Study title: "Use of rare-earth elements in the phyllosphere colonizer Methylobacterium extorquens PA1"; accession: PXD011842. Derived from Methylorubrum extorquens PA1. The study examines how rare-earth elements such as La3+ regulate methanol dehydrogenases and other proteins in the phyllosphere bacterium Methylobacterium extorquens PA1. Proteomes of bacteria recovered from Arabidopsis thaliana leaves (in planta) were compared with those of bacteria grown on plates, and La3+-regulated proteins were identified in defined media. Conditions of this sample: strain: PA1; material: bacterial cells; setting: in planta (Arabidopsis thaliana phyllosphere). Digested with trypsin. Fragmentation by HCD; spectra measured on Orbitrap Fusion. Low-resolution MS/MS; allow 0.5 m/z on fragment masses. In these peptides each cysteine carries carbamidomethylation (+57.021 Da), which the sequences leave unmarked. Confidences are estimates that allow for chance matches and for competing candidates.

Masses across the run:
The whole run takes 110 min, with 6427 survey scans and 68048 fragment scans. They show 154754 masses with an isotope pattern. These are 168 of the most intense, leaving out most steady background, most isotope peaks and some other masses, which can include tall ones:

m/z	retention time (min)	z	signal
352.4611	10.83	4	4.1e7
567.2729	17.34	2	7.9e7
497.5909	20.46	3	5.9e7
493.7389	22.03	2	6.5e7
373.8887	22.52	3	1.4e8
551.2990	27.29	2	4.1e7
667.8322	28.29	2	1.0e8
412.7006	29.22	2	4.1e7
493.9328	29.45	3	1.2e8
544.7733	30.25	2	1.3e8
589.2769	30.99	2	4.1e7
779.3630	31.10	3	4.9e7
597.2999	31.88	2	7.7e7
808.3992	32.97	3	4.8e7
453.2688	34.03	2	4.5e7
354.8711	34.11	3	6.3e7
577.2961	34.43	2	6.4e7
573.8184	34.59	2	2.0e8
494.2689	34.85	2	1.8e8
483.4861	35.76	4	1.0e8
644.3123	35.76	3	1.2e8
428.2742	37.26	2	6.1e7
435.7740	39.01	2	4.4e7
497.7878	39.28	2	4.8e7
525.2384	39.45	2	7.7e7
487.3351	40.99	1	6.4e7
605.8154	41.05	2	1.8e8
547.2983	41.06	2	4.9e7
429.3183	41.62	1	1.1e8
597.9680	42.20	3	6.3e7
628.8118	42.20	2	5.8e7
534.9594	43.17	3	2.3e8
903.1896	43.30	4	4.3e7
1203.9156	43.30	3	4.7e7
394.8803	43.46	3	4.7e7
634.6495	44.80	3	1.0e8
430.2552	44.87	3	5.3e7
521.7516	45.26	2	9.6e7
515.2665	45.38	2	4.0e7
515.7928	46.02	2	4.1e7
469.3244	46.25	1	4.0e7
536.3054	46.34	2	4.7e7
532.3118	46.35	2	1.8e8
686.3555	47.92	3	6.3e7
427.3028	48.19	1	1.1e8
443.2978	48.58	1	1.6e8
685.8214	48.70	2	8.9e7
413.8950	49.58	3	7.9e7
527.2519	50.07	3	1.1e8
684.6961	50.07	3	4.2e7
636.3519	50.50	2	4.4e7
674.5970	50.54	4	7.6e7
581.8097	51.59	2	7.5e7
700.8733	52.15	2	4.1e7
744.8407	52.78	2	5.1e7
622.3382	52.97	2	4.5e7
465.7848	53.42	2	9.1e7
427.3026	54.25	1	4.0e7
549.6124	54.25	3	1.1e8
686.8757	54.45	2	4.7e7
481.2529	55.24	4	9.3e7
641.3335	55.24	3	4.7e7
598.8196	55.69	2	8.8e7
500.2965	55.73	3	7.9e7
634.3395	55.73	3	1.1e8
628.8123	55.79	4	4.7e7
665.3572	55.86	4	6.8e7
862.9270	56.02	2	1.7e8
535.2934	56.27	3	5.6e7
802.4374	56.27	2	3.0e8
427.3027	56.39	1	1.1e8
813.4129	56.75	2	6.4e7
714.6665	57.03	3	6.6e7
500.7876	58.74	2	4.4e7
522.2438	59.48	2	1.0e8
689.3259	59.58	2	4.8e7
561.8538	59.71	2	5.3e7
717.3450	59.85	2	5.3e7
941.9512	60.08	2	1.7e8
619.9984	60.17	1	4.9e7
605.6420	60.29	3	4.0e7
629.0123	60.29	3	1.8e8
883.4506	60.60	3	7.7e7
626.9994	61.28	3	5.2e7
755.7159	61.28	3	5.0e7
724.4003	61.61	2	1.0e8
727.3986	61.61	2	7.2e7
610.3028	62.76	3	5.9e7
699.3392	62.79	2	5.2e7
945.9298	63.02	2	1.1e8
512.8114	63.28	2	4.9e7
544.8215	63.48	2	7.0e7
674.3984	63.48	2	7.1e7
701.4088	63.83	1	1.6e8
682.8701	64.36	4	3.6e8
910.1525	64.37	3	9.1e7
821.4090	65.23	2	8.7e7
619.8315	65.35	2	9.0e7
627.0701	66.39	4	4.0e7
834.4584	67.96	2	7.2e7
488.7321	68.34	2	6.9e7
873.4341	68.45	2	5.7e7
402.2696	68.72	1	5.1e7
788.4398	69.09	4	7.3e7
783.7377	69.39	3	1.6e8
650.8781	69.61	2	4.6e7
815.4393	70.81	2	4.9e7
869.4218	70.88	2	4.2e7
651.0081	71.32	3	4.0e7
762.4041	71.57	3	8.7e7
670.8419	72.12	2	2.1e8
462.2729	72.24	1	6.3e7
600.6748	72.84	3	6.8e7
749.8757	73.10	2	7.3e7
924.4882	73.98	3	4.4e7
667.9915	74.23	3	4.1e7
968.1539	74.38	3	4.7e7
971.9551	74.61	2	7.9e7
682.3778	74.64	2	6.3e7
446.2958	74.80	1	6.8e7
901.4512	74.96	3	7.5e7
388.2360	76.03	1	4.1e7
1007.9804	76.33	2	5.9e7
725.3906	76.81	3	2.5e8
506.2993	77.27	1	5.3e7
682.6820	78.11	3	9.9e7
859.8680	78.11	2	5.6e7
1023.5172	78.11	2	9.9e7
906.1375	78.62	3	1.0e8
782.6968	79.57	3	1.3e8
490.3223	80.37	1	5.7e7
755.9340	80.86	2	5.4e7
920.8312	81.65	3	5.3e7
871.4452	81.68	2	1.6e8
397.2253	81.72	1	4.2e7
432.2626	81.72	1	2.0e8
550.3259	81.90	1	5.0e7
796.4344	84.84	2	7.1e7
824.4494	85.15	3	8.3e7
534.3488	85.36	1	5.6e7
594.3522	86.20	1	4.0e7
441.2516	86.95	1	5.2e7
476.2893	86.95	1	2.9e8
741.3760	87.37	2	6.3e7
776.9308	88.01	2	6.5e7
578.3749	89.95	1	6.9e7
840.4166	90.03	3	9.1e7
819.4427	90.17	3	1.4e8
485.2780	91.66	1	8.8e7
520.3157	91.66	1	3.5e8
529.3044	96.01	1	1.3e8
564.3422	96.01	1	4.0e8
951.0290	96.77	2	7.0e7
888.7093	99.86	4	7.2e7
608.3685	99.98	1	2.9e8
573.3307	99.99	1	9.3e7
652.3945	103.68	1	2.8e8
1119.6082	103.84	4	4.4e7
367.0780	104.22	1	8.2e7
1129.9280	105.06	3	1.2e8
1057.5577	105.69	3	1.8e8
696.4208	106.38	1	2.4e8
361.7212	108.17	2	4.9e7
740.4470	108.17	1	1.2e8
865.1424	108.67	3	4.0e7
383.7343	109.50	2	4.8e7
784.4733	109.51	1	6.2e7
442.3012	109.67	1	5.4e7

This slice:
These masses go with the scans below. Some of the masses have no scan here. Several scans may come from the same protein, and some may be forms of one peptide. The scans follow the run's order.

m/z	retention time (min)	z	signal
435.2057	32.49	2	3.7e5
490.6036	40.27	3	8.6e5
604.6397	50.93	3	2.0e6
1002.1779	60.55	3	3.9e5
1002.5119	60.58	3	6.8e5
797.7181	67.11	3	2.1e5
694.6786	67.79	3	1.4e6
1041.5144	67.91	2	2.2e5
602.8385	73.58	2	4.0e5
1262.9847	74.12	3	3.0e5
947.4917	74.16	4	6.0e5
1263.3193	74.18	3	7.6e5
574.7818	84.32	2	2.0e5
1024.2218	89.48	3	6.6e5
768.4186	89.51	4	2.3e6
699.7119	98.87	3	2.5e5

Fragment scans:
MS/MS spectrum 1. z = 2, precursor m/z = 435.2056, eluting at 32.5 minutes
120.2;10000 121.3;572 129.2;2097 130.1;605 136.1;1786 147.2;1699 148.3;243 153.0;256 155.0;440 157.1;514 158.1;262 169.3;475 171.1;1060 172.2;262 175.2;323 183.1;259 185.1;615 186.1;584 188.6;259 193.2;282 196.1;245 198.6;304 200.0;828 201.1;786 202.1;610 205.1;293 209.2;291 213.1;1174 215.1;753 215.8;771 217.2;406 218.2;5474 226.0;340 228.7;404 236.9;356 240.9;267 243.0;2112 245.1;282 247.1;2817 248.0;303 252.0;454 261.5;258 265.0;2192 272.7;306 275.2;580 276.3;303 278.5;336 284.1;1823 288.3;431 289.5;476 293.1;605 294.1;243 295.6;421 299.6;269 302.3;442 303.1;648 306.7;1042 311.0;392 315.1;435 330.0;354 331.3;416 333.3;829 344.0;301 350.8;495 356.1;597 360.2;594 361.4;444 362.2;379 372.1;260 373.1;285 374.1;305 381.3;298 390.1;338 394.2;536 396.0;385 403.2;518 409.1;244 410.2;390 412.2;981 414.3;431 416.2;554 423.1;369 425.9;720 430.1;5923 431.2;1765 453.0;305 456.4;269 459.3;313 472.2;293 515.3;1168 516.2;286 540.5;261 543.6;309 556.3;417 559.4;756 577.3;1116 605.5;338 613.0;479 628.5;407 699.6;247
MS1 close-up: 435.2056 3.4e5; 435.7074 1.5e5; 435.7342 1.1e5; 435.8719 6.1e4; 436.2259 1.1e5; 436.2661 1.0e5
Proposed peptides:
1. EYFPDAK (likely)
Source protein: Probable malate:quinone oxidoreductase (mqo, A0A2N9AV24, Methylorubrum extorquens), if the peptide is right
Assigned peaks:
* 120.2 = F immonium
* 129.2 = y(1)-H2O
* 136.1 = Y immonium
* 147.2 = y(1)
* 218.2 = y(2)
* 265.0 = a(2)
* 293.1 = b(2)
* 333.3 = y(3)
* 412.2 = a(3)
* 430.1 = y(4)
* 431.2 = y(4) iso1
* 577.3 = y(5)

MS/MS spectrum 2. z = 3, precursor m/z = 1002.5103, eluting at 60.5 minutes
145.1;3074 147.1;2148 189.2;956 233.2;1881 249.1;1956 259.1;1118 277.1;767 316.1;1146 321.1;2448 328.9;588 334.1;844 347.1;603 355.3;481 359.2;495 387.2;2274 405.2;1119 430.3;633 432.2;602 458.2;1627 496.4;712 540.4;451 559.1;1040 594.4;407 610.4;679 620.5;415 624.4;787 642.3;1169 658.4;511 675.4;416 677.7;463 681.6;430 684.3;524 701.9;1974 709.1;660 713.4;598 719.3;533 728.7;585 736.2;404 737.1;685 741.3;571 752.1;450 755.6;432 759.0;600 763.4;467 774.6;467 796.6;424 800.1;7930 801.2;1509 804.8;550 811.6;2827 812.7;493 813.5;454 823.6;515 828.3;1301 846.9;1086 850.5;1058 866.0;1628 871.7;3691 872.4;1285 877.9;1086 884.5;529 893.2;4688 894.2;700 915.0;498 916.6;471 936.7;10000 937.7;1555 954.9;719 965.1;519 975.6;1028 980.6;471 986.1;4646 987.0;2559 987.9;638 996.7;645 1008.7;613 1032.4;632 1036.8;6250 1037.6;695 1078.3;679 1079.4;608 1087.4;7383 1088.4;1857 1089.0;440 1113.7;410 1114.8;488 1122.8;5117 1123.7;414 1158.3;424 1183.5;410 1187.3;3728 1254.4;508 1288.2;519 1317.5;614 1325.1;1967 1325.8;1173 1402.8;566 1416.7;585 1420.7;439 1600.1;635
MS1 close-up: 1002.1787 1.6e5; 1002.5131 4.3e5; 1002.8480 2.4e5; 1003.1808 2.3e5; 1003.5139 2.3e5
Proposed peptides: unknown

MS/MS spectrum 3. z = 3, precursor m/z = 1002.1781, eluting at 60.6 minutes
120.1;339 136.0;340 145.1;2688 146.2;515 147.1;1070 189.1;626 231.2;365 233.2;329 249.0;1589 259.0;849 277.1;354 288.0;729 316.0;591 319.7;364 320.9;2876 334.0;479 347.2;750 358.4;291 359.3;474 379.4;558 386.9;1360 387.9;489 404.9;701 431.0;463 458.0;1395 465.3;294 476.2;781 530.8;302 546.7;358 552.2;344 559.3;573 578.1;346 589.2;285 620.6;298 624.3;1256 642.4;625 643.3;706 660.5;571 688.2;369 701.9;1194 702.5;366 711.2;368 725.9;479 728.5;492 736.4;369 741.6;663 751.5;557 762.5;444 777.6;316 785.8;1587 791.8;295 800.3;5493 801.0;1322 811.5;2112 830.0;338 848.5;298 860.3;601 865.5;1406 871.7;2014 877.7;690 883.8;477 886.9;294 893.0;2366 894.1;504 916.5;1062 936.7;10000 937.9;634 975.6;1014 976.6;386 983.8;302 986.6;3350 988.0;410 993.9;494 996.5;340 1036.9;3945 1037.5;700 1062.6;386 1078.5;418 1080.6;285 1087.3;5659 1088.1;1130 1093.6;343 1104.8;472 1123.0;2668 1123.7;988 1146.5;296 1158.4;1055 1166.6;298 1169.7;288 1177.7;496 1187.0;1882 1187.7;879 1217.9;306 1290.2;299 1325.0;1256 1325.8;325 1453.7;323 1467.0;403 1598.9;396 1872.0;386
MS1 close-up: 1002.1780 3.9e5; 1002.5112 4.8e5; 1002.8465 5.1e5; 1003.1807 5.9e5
Proposed peptides: unassigned

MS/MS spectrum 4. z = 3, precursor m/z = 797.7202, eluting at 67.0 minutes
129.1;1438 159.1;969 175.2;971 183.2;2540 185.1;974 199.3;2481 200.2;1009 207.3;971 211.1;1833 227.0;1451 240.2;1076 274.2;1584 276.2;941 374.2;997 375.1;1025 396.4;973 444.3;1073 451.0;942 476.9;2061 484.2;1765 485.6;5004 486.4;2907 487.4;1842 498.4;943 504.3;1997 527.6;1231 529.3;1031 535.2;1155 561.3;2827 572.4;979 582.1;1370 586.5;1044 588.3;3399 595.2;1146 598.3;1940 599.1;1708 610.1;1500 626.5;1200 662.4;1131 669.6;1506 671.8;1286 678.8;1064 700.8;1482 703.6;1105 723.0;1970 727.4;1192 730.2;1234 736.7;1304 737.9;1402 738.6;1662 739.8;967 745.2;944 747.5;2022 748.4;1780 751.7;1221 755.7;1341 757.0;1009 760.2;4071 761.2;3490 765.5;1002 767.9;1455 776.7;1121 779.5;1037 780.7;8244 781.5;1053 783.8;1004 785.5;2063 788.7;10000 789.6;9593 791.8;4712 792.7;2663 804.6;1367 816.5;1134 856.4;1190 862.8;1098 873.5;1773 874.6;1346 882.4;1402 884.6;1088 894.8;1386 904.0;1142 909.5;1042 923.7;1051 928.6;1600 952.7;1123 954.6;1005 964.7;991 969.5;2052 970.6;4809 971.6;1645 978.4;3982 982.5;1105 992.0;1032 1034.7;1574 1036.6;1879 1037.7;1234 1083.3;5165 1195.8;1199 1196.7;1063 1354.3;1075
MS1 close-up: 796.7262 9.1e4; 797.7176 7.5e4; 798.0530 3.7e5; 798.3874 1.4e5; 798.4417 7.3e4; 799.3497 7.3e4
Proposed peptides:
1. QKVAATWSPLGTDCEWGEVTR (near certain)
Source protein: Probable malate:quinone oxidoreductase (mqo, A0A2N9AV24, Methylorubrum extorquens)
Assigned peaks:
* 129.1 = b(2)²⁺
* 159.1 = W immonium
* 175.2 = y(1)
* 240.2 = b(2)-NH3
* 276.2 = y(2)
* 375.1 = y(3)
* 485.6 = b(9)²⁺
* 498.4 = b(5)
* 504.3 = y(4)
* 561.3 = y(5)
* 747.5 = y(6)
* 760.2 = y(13)²⁺
* 785.5 = b(7)
* 791.8 = precursor-H2O³⁺
* 969.5 = b(9)
* 1036.6 = y(8)
* 1037.7 = y(8) iso1

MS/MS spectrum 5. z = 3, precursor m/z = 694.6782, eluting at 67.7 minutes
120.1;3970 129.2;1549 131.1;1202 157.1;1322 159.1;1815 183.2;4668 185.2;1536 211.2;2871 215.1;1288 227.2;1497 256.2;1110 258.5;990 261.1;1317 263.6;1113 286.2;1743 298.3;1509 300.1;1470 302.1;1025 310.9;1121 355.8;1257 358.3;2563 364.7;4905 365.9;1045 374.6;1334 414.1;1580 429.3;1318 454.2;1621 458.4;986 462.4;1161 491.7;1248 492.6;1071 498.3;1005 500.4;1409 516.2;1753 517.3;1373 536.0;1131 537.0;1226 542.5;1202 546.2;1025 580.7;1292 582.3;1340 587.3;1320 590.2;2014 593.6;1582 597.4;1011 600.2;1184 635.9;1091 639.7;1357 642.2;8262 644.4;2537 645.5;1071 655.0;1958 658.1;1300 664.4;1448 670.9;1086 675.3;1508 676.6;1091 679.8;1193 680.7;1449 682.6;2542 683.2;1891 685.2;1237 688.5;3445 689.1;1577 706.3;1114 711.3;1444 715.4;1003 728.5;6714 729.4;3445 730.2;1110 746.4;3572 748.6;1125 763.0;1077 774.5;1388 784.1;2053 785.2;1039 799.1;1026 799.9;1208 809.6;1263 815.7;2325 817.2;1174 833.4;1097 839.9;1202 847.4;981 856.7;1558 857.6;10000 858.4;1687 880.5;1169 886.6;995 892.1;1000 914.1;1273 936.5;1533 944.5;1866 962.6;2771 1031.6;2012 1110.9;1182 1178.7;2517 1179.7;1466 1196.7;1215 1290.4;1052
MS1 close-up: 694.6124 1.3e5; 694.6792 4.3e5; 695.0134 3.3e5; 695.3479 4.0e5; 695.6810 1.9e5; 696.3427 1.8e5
Proposed peptides:
1. ASPLFAGMEFSTDPEQVKK (near certain)
Source protein: Probable malate:quinone oxidoreductase (mqo, A0A2N9AV24, Methylorubrum extorquens)
Assigned peaks:
* 120.1 = F immonium
* 131.1 = a(2)
* 159.1 = b(2)
* 256.2 = b(3)
* 364.7 = y(6)²⁺
* 498.3 = b(5)-H2O
* 516.2 = b(5) or y(9)²⁺
* 587.3 = b(6)
* 642.2 = y(17)³⁺
* 644.4 = b(7)
* 645.5 = b(7) iso1
* 728.5 = y(6)
* 729.4 = y(6) iso1
* 748.6 = y(13)²⁺
* 784.1 = y(14)²⁺
* 857.6 = y(15)²⁺
* 914.1 = y(16)²⁺
* 944.5 = y(8)
* 962.6 = y(17)²⁺
* 1031.6 = y(9)
* 1178.7 = y(10)
* 1179.7 = y(10) iso1

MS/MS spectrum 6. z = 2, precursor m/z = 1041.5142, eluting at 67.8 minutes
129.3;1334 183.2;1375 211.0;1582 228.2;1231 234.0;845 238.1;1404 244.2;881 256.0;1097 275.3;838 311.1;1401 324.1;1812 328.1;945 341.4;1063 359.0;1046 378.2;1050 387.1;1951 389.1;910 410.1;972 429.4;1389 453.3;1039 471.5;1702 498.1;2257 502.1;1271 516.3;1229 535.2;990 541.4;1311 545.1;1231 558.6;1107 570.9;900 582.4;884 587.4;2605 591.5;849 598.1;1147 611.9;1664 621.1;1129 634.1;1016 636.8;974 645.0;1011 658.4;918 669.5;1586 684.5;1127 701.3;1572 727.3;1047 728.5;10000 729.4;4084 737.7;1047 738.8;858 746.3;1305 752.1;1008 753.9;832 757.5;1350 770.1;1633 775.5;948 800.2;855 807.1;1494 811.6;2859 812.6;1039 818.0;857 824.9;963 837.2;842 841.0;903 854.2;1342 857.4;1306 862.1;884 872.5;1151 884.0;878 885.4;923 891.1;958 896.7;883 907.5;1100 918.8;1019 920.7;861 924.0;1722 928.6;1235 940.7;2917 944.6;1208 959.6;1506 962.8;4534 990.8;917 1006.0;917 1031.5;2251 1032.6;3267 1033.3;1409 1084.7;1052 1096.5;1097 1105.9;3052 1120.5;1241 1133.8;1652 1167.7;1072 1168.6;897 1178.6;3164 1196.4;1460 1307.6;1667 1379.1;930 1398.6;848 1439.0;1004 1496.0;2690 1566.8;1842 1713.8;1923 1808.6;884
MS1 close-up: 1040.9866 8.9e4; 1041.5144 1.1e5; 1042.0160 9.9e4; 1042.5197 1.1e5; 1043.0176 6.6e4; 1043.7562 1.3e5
Same neutral mass as scan 5, in a different charge state and at about the same time. Recurring here: that scan's b(3), b(6), y(6), y(8), y(9), y(10), y(15)²⁺ and y(17)²⁺.
Proposed peptides:
1. ASPLFAGMEFSTDPEQVKK (near certain)
Source protein: Probable malate:quinone oxidoreductase (mqo, A0A2N9AV24, Methylorubrum extorquens)
Assigned peaks:
* 228.2 = a(3)
* 238.1 = b(3)-H2O
* 256.0 = b(3)
* 275.3 = y(2)
* 516.3 = b(5)
* 587.4 = b(6)
* 728.5 = y(6)
* 729.4 = y(6) iso1
* 757.5 = b(8)-H2O
* 775.5 = b(8)
* 857.4 = y(15)²⁺
* 944.6 = y(8)
* 962.8 = y(17)²⁺
* 1006.0 = y(18)²⁺
* 1031.5 = y(9)
* 1032.6 = precursor-H2O²⁺
* 1120.5 = b(11)-H2O
* 1178.6 = y(10)
* 1307.6 = y(11)
* 1566.8 = y(14)
* 1713.8 = y(15)

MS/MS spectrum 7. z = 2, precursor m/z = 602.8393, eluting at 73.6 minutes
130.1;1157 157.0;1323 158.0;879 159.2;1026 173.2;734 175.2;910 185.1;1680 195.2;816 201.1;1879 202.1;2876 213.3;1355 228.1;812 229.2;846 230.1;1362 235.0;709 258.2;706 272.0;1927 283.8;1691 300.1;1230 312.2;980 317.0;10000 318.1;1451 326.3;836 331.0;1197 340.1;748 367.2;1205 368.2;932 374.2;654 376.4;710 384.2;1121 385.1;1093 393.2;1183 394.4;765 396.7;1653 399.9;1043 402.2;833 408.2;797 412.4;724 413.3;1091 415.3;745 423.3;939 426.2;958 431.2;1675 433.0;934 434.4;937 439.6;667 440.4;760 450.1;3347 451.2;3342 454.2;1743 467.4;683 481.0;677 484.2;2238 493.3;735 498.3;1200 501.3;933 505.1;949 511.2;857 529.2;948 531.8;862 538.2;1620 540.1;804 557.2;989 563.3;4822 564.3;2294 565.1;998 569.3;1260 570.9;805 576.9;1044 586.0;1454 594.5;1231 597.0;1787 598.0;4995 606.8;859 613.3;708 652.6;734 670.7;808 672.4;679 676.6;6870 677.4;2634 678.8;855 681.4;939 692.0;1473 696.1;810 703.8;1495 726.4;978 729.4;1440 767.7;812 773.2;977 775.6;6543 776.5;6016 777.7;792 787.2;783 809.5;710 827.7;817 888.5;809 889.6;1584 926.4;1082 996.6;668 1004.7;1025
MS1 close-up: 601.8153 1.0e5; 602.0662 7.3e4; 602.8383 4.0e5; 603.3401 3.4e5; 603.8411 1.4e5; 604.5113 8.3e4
Proposed peptides:
1. SNDIVLIGFAR (near certain)
Source protein: DUF2007 domain-containing protein (BK022_16490, A0A1S1P5D1, Methylorubrum extorquens)
Assigned peaks:
* 157.0 = y(1)-H2O
* 175.2 = y(1)
* 185.1 = b(2)-NH3
* 202.1 = b(2)
* 228.1 = y(2)-H2O
* 300.1 = b(3)-NH3
* 317.0 = b(3)
* 393.2 = y(3)
* 402.2 = a(4)
* 450.1 = y(4)
* 511.2 = b(5)-H2O
* 529.2 = b(5)
* 563.3 = y(5)
* 564.3 = y(5) iso1
* 676.6 = y(6)
* 677.4 = y(6) iso1
* 775.6 = y(7)
* 888.5 = y(8)

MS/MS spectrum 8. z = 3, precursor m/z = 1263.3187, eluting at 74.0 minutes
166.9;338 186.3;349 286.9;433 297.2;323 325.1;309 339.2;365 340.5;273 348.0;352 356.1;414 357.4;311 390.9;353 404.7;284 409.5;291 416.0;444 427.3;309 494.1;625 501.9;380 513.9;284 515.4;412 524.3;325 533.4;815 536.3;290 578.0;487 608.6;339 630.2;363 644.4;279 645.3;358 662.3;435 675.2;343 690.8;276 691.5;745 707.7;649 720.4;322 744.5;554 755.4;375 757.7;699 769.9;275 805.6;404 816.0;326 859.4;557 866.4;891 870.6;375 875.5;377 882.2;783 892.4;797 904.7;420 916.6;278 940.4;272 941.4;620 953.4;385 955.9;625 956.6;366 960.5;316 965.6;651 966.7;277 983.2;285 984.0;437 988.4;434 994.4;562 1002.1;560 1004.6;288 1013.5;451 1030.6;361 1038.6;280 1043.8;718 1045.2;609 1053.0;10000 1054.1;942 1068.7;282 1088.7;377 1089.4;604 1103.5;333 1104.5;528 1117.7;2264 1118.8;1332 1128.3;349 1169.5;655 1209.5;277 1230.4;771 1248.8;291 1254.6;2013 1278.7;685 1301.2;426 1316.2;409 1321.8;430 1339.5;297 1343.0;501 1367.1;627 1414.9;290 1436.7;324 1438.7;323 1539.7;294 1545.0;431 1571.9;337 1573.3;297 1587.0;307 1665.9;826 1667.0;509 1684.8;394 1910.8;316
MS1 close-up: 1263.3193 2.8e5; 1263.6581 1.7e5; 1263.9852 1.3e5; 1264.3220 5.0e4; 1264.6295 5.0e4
Proposed peptides:
1. VQQALAYTSEHLQLTPPPQIGTPAQPTPASEMGTVK with an M+1 precursor (toss-up)
2. VQQALAYTSEHLQLTPPPQ[Deamidated]IGTPAQPTPASEMGTVK (long shot)
Source protein: Probable malate:quinone oxidoreductase (mqo, A0A2N9AV24, Methylorubrum extorquens), if the peptide is right
Assigned peaks, taking the likeliest candidate:
* 339.2 = b(3)-NH3
* 356.1 = b(3)
* 427.3 = b(4)
* 875.5 = b(8)
* 1053.0 = y(21)²⁺
* 1117.7 = y(11)
* 1118.8 = y(11) iso1
* 1571.9 = y(16)
* 1665.9 = b(15)-H2O
* 1667.0 = b(15)-H2O iso1
* 1684.8 = y(17)

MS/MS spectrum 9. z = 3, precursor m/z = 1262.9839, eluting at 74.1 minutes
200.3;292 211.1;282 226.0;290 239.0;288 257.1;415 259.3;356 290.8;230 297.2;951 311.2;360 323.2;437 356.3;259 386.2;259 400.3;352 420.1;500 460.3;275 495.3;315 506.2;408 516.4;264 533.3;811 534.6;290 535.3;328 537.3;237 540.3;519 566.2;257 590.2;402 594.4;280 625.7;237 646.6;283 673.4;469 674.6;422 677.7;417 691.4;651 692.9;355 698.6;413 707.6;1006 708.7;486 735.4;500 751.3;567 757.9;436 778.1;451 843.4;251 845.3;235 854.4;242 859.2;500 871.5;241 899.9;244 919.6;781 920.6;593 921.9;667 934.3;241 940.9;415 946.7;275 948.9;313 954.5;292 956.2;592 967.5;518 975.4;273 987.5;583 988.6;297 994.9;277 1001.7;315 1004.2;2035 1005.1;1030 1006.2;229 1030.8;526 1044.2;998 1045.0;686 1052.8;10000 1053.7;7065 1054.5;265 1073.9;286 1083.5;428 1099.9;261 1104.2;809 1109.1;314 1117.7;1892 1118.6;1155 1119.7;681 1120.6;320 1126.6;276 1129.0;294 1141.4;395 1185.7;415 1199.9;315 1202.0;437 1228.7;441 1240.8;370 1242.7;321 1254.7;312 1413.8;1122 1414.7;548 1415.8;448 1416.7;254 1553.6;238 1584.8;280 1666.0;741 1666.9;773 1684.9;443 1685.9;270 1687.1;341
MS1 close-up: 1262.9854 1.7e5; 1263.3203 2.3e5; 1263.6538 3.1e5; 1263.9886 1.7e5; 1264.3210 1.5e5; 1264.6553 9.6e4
Proposed peptides:
1. VQQALAYTSEHLQLTPPPQIGTPAQPTPASEMGTVK (very likely)
Source protein: Probable malate:quinone oxidoreductase (mqo, A0A2N9AV24, Methylorubrum extorquens)
Assigned peaks:
* 200.3 = a(2)
* 356.3 = b(3)
* 535.3 = y(5)
* 540.3 = b(5)
* 594.4 = b(6)-NH3
* 707.6 = y(14)²⁺
* 751.3 = y(7)
* 919.6 = y(9)
* 1004.2 = y(20)²⁺
* 1052.8 = y(21)²⁺
* 1117.7 = y(11)
* 1118.6 = y(11) iso1
* 1413.8 = y(14)
* 1414.7 = y(14) iso1
* 1666.0 = b(15)-H2O
* 1684.9 = y(17)
* 1685.9 = y(17) iso1

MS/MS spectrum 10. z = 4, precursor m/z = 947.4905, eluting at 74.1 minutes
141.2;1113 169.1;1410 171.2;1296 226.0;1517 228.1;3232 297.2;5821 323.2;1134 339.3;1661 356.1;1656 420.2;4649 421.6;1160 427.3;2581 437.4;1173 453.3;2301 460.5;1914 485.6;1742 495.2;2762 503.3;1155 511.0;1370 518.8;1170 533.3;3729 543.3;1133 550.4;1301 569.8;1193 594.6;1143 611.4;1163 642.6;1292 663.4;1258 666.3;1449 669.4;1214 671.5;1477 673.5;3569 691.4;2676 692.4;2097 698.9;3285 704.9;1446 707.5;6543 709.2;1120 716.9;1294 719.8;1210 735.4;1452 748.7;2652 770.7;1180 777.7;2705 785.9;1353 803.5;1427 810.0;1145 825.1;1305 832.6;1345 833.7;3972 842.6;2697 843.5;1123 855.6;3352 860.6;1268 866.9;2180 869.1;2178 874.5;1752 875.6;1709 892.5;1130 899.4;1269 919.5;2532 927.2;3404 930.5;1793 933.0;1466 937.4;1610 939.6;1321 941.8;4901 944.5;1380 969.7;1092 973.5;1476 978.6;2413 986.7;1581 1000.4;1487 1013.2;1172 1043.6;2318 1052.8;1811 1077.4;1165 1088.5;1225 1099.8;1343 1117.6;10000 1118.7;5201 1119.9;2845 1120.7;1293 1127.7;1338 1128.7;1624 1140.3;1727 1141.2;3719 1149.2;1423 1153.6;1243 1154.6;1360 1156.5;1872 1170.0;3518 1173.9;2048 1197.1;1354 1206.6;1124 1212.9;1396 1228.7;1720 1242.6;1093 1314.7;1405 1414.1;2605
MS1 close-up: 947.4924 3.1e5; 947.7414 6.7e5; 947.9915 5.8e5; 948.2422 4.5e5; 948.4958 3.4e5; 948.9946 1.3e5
The same neutral mass as scan 9, in a different charge state and at about the same time. Shared peaks include that scan's y(9), y(11), y(14)²⁺ and y(21)²⁺.
Proposed peptides:
1. VQQALAYTSEHLQLTPPPQIGTPAQPTPASEMGTVK (very likely)
Source protein: Probable malate:quinone oxidoreductase (mqo, A0A2N9AV24, Methylorubrum extorquens)
Assigned peaks:
* 228.1 = b(2) or y(2)-H2O
* 339.3 = b(3)-NH3
* 427.3 = b(4)
* 460.5 = y(9)²⁺
* 511.0 = y(10)²⁺
* 611.4 = b(6)
* 671.5 = b(12)²⁺
* 707.5 = y(14)²⁺
* 735.4 = b(13)²⁺
* 842.6 = b(15)²⁺
* 919.5 = y(9)
* 939.6 = b(17)²⁺
* 1052.8 = y(21)²⁺
* 1117.6 = y(11)
* 1118.7 = y(11) iso1
* 1228.7 = b(11)

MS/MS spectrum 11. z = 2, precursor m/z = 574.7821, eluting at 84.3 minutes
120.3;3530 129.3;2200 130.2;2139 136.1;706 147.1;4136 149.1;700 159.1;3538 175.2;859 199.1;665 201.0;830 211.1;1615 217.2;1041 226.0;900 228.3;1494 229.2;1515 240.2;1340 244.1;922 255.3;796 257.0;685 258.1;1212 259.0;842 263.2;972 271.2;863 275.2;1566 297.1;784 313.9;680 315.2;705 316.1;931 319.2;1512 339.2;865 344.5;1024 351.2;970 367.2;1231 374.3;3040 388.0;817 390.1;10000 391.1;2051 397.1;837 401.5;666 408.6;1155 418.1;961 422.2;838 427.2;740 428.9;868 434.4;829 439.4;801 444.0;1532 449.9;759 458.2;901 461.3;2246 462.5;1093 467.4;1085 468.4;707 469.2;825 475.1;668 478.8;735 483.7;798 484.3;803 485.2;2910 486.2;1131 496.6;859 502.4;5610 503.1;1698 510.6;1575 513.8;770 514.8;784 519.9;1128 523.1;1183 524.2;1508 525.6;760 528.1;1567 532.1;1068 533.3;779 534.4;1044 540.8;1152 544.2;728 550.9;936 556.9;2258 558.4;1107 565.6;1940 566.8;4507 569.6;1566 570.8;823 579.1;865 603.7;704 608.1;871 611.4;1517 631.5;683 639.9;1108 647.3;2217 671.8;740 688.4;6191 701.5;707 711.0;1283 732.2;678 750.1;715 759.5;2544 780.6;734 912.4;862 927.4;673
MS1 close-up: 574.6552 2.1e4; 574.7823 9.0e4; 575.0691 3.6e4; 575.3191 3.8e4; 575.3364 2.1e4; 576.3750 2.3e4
Proposed peptides:
1. [Gln->pyro-Glu]-QFMAWQVQK (near certain)
Source protein: Probable malate:quinone oxidoreductase (mqo, A0A2N9AV24, Methylorubrum extorquens)
Assigned peaks:
* 120.3 = F immonium
* 147.1 = y(1)
* 159.1 = W immonium
* 275.2 = y(2)
* 374.3 = y(3)
* 390.1 = b(3)
* 391.1 = b(3) iso1
* 461.3 = b(4)
* 502.4 = y(4)
* 566.8 = precursor-NH3²⁺
* 647.3 = b(5)
* 688.4 = y(5)
* 759.5 = y(6)

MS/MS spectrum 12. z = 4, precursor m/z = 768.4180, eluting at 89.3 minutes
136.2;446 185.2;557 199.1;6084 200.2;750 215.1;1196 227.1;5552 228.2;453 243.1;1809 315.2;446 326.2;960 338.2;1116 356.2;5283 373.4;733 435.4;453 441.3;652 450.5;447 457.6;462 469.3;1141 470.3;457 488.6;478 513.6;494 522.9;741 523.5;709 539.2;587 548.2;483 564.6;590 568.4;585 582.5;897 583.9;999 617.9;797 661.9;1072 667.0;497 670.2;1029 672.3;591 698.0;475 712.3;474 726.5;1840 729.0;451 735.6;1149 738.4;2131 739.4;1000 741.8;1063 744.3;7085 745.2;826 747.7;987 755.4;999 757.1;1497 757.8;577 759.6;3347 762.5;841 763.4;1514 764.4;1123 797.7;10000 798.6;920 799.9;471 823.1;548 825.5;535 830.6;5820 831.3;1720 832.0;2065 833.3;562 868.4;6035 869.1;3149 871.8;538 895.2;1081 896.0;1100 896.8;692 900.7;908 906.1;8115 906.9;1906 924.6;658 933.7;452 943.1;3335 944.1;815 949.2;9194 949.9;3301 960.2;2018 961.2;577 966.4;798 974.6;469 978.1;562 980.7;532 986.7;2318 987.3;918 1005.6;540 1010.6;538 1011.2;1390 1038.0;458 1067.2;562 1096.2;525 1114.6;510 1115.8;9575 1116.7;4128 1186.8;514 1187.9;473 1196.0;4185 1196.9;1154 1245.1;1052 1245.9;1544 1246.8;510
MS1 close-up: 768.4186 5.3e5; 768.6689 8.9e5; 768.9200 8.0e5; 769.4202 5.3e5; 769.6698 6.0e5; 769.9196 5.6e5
Proposed peptides:
1. LLELLVCPLTKEPLEYDAAREELISR (near certain)
Source protein: UPF0434 protein BK022_18680 (BK022_18680, A0A1S1P316, Methylorubrum extorquens)
Assigned peaks:
* 136.2 = Y immonium
* 199.1 = a(2)
* 227.1 = b(2)
* 338.2 = b(3)-H2O
* 356.2 = b(3)
* 469.3 = b(4)
* 582.5 = b(5)
* 661.9 = y(11)²⁺
* 726.5 = y(12)²⁺
* 744.3 = y(19)³⁺
* 797.7 = y(20)³⁺
* 830.6 = y(21)³⁺
* 831.3 = y(14)²⁺
* 868.4 = y(22)³⁺
* 896.0 = y(15)²⁺
* 906.1 = y(23)³⁺
* 949.2 = y(24)³⁺
* 960.2 = y(16)²⁺
* 986.7 = y(25)³⁺
* 1010.6 = y(17)²⁺
* 1067.2 = y(18)²⁺
* 1115.8 = y(19)²⁺
* 1196.0 = y(20)²⁺
* 1245.1 = y(21)²⁺

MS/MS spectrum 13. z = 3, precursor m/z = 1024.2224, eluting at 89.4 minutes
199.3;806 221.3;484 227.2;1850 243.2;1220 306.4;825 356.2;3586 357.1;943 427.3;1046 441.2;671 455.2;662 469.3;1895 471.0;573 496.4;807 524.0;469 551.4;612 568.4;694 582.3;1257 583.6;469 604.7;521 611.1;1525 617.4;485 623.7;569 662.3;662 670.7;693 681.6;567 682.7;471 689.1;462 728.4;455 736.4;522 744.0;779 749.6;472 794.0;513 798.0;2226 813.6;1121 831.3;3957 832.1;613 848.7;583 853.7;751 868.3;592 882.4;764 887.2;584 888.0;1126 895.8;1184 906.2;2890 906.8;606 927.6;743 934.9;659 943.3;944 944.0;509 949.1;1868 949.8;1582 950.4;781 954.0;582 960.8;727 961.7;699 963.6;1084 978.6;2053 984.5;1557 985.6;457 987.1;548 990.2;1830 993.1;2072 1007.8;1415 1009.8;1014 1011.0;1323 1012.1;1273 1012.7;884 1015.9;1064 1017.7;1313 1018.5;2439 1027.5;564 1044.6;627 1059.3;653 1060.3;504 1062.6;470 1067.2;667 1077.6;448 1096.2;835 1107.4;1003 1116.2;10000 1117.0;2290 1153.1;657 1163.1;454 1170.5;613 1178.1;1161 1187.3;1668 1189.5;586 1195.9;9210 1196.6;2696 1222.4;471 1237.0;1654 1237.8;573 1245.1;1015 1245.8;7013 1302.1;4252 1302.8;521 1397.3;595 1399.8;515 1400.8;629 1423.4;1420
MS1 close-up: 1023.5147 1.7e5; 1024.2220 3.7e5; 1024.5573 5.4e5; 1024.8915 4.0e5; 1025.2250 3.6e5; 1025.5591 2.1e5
Same neutral mass as scan 12, in a different charge state and at about the same time. Shared peaks include that scan's y(14)²⁺, y(15)²⁺, y(17)²⁺, y(18)²⁺, y(20)²⁺, y(21)²⁺, y(23)³⁺ and y(24)³⁺.
Proposed peptides:
1. LLELLVCPLTKEPLEYDAAREELISR (near certain)
Source protein: UPF0434 protein BK022_18680 (BK022_18680, A0A1S1P316, Methylorubrum extorquens)
Assigned peaks:
* 199.3 = a(2)
* 227.2 = b(2)
* 356.2 = b(3)
* 357.1 = b(3) iso1
* 469.3 = b(4)
* 582.3 = b(5)
* 617.4 = y(5)
* 681.6 = b(6)
* 728.4 = y(6)-H2O
* 831.3 = y(14)²⁺
* 895.8 = y(15)²⁺
* 906.2 = y(23)³⁺
* 949.1 = y(24)³⁺
* 1011.0 = y(17)²⁺
* 1018.5 = precursor-H2O³⁺
* 1027.5 = y(9)-NH3
* 1044.6 = y(9)
* 1067.2 = y(18)²⁺
* 1163.1 = b(20)²⁺
* 1195.9 = y(20)²⁺
* 1245.1 = y(21)²⁺
* 1302.1 = y(22)²⁺

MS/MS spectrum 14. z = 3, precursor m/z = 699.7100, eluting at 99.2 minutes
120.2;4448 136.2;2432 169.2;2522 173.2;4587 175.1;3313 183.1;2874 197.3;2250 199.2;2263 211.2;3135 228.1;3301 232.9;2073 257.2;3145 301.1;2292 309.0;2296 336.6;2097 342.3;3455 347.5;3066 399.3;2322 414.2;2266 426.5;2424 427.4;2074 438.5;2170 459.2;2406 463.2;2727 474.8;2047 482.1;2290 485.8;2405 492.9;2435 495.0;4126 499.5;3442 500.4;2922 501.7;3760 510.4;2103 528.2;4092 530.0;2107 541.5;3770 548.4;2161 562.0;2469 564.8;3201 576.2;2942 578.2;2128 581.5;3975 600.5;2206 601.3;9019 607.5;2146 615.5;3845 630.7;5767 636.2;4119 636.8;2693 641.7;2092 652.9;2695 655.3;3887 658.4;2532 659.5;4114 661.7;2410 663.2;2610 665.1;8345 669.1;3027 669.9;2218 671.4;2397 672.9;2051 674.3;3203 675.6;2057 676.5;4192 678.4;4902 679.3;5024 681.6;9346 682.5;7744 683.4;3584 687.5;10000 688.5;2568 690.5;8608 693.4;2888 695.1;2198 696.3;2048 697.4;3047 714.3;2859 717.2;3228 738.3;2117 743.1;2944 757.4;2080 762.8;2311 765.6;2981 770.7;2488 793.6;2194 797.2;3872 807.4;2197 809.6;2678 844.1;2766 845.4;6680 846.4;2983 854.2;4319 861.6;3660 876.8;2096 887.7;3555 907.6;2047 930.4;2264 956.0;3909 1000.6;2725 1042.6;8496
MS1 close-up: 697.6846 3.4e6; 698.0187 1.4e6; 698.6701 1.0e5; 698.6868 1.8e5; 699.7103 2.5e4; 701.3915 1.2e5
Proposed peptides:
1. [Carbamyl]-LAYPIRDGIPIMLPEEAR (likely)
Source protein: UPF0434 protein BK022_18680 (BK022_18680, A0A1S1P316, Methylorubrum extorquens), if the peptide is right
Assigned peaks:
* 136.2 = Y immonium
* 175.1 = y(1)
* 228.1 = b(2)
* 528.2 = y(9)²⁺
* 601.3 = y(5) or b(5)
* 714.3 = y(6)
* 757.4 = b(6)
* 845.4 = y(7)
* 846.4 = y(7) iso1
* 854.2 = y(15)²⁺
* 1042.6 = b(9)

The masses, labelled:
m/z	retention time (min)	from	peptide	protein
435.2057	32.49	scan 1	EYFPDAK (uncertain)	mqo, if the peptide is right
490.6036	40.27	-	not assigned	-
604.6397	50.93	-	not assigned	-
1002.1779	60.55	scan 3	not assigned	-
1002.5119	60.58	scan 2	not assigned	-
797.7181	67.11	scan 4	QKVAATWSPLGTDCEWGEVTR	mqo
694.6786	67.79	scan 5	ASPLFAGMEFSTDPEQVKK	mqo
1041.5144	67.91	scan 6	ASPLFAGMEFSTDPEQVKK	mqo
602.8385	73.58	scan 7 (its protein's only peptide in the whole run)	SNDIVLIGFAR	DUF2007 domain-containing protein (A0A1S1P5D1) (rests on one peptide)
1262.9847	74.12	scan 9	VQQALAYTSEHLQLTPPPQIGTPAQPTPASEMGTVK	mqo
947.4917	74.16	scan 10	VQQALAYTSEHLQLTPPPQIGTPAQPTPASEMGTVK	mqo
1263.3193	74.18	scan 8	VQQALAYTSEHLQLTPPPQIGTPAQPTPASEMGTVK with an M+1 precursor (uncertain)	mqo, if the peptide is right
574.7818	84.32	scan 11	[Gln->pyro-Glu]-QFMAWQVQK	mqo
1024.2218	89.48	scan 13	LLELLVCPLTKEPLEYDAAREELISR	UPF0434 protein BK022_18680 (A0A1S1P316)
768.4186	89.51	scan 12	LLELLVCPLTKEPLEYDAAREELISR	UPF0434 protein BK022_18680 (A0A1S1P316)
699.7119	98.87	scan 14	[Carbamyl]-LAYPIRDGIPIMLPEEAR (uncertain)	UPF0434 protein BK022_18680 (A0A1S1P316), if the peptide is right

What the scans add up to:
- Scans 4, 5, 6, 9, 10 and 11: 4 peptides of Probable malate:quinone oxidoreductase (mqo, A0A2N9AV24, Methylorubrum extorquens). These scans cover residues 138-146, 183-201, 214-234 and 526-561 of its 568 residues. Scans 1 and 8 may belong here too.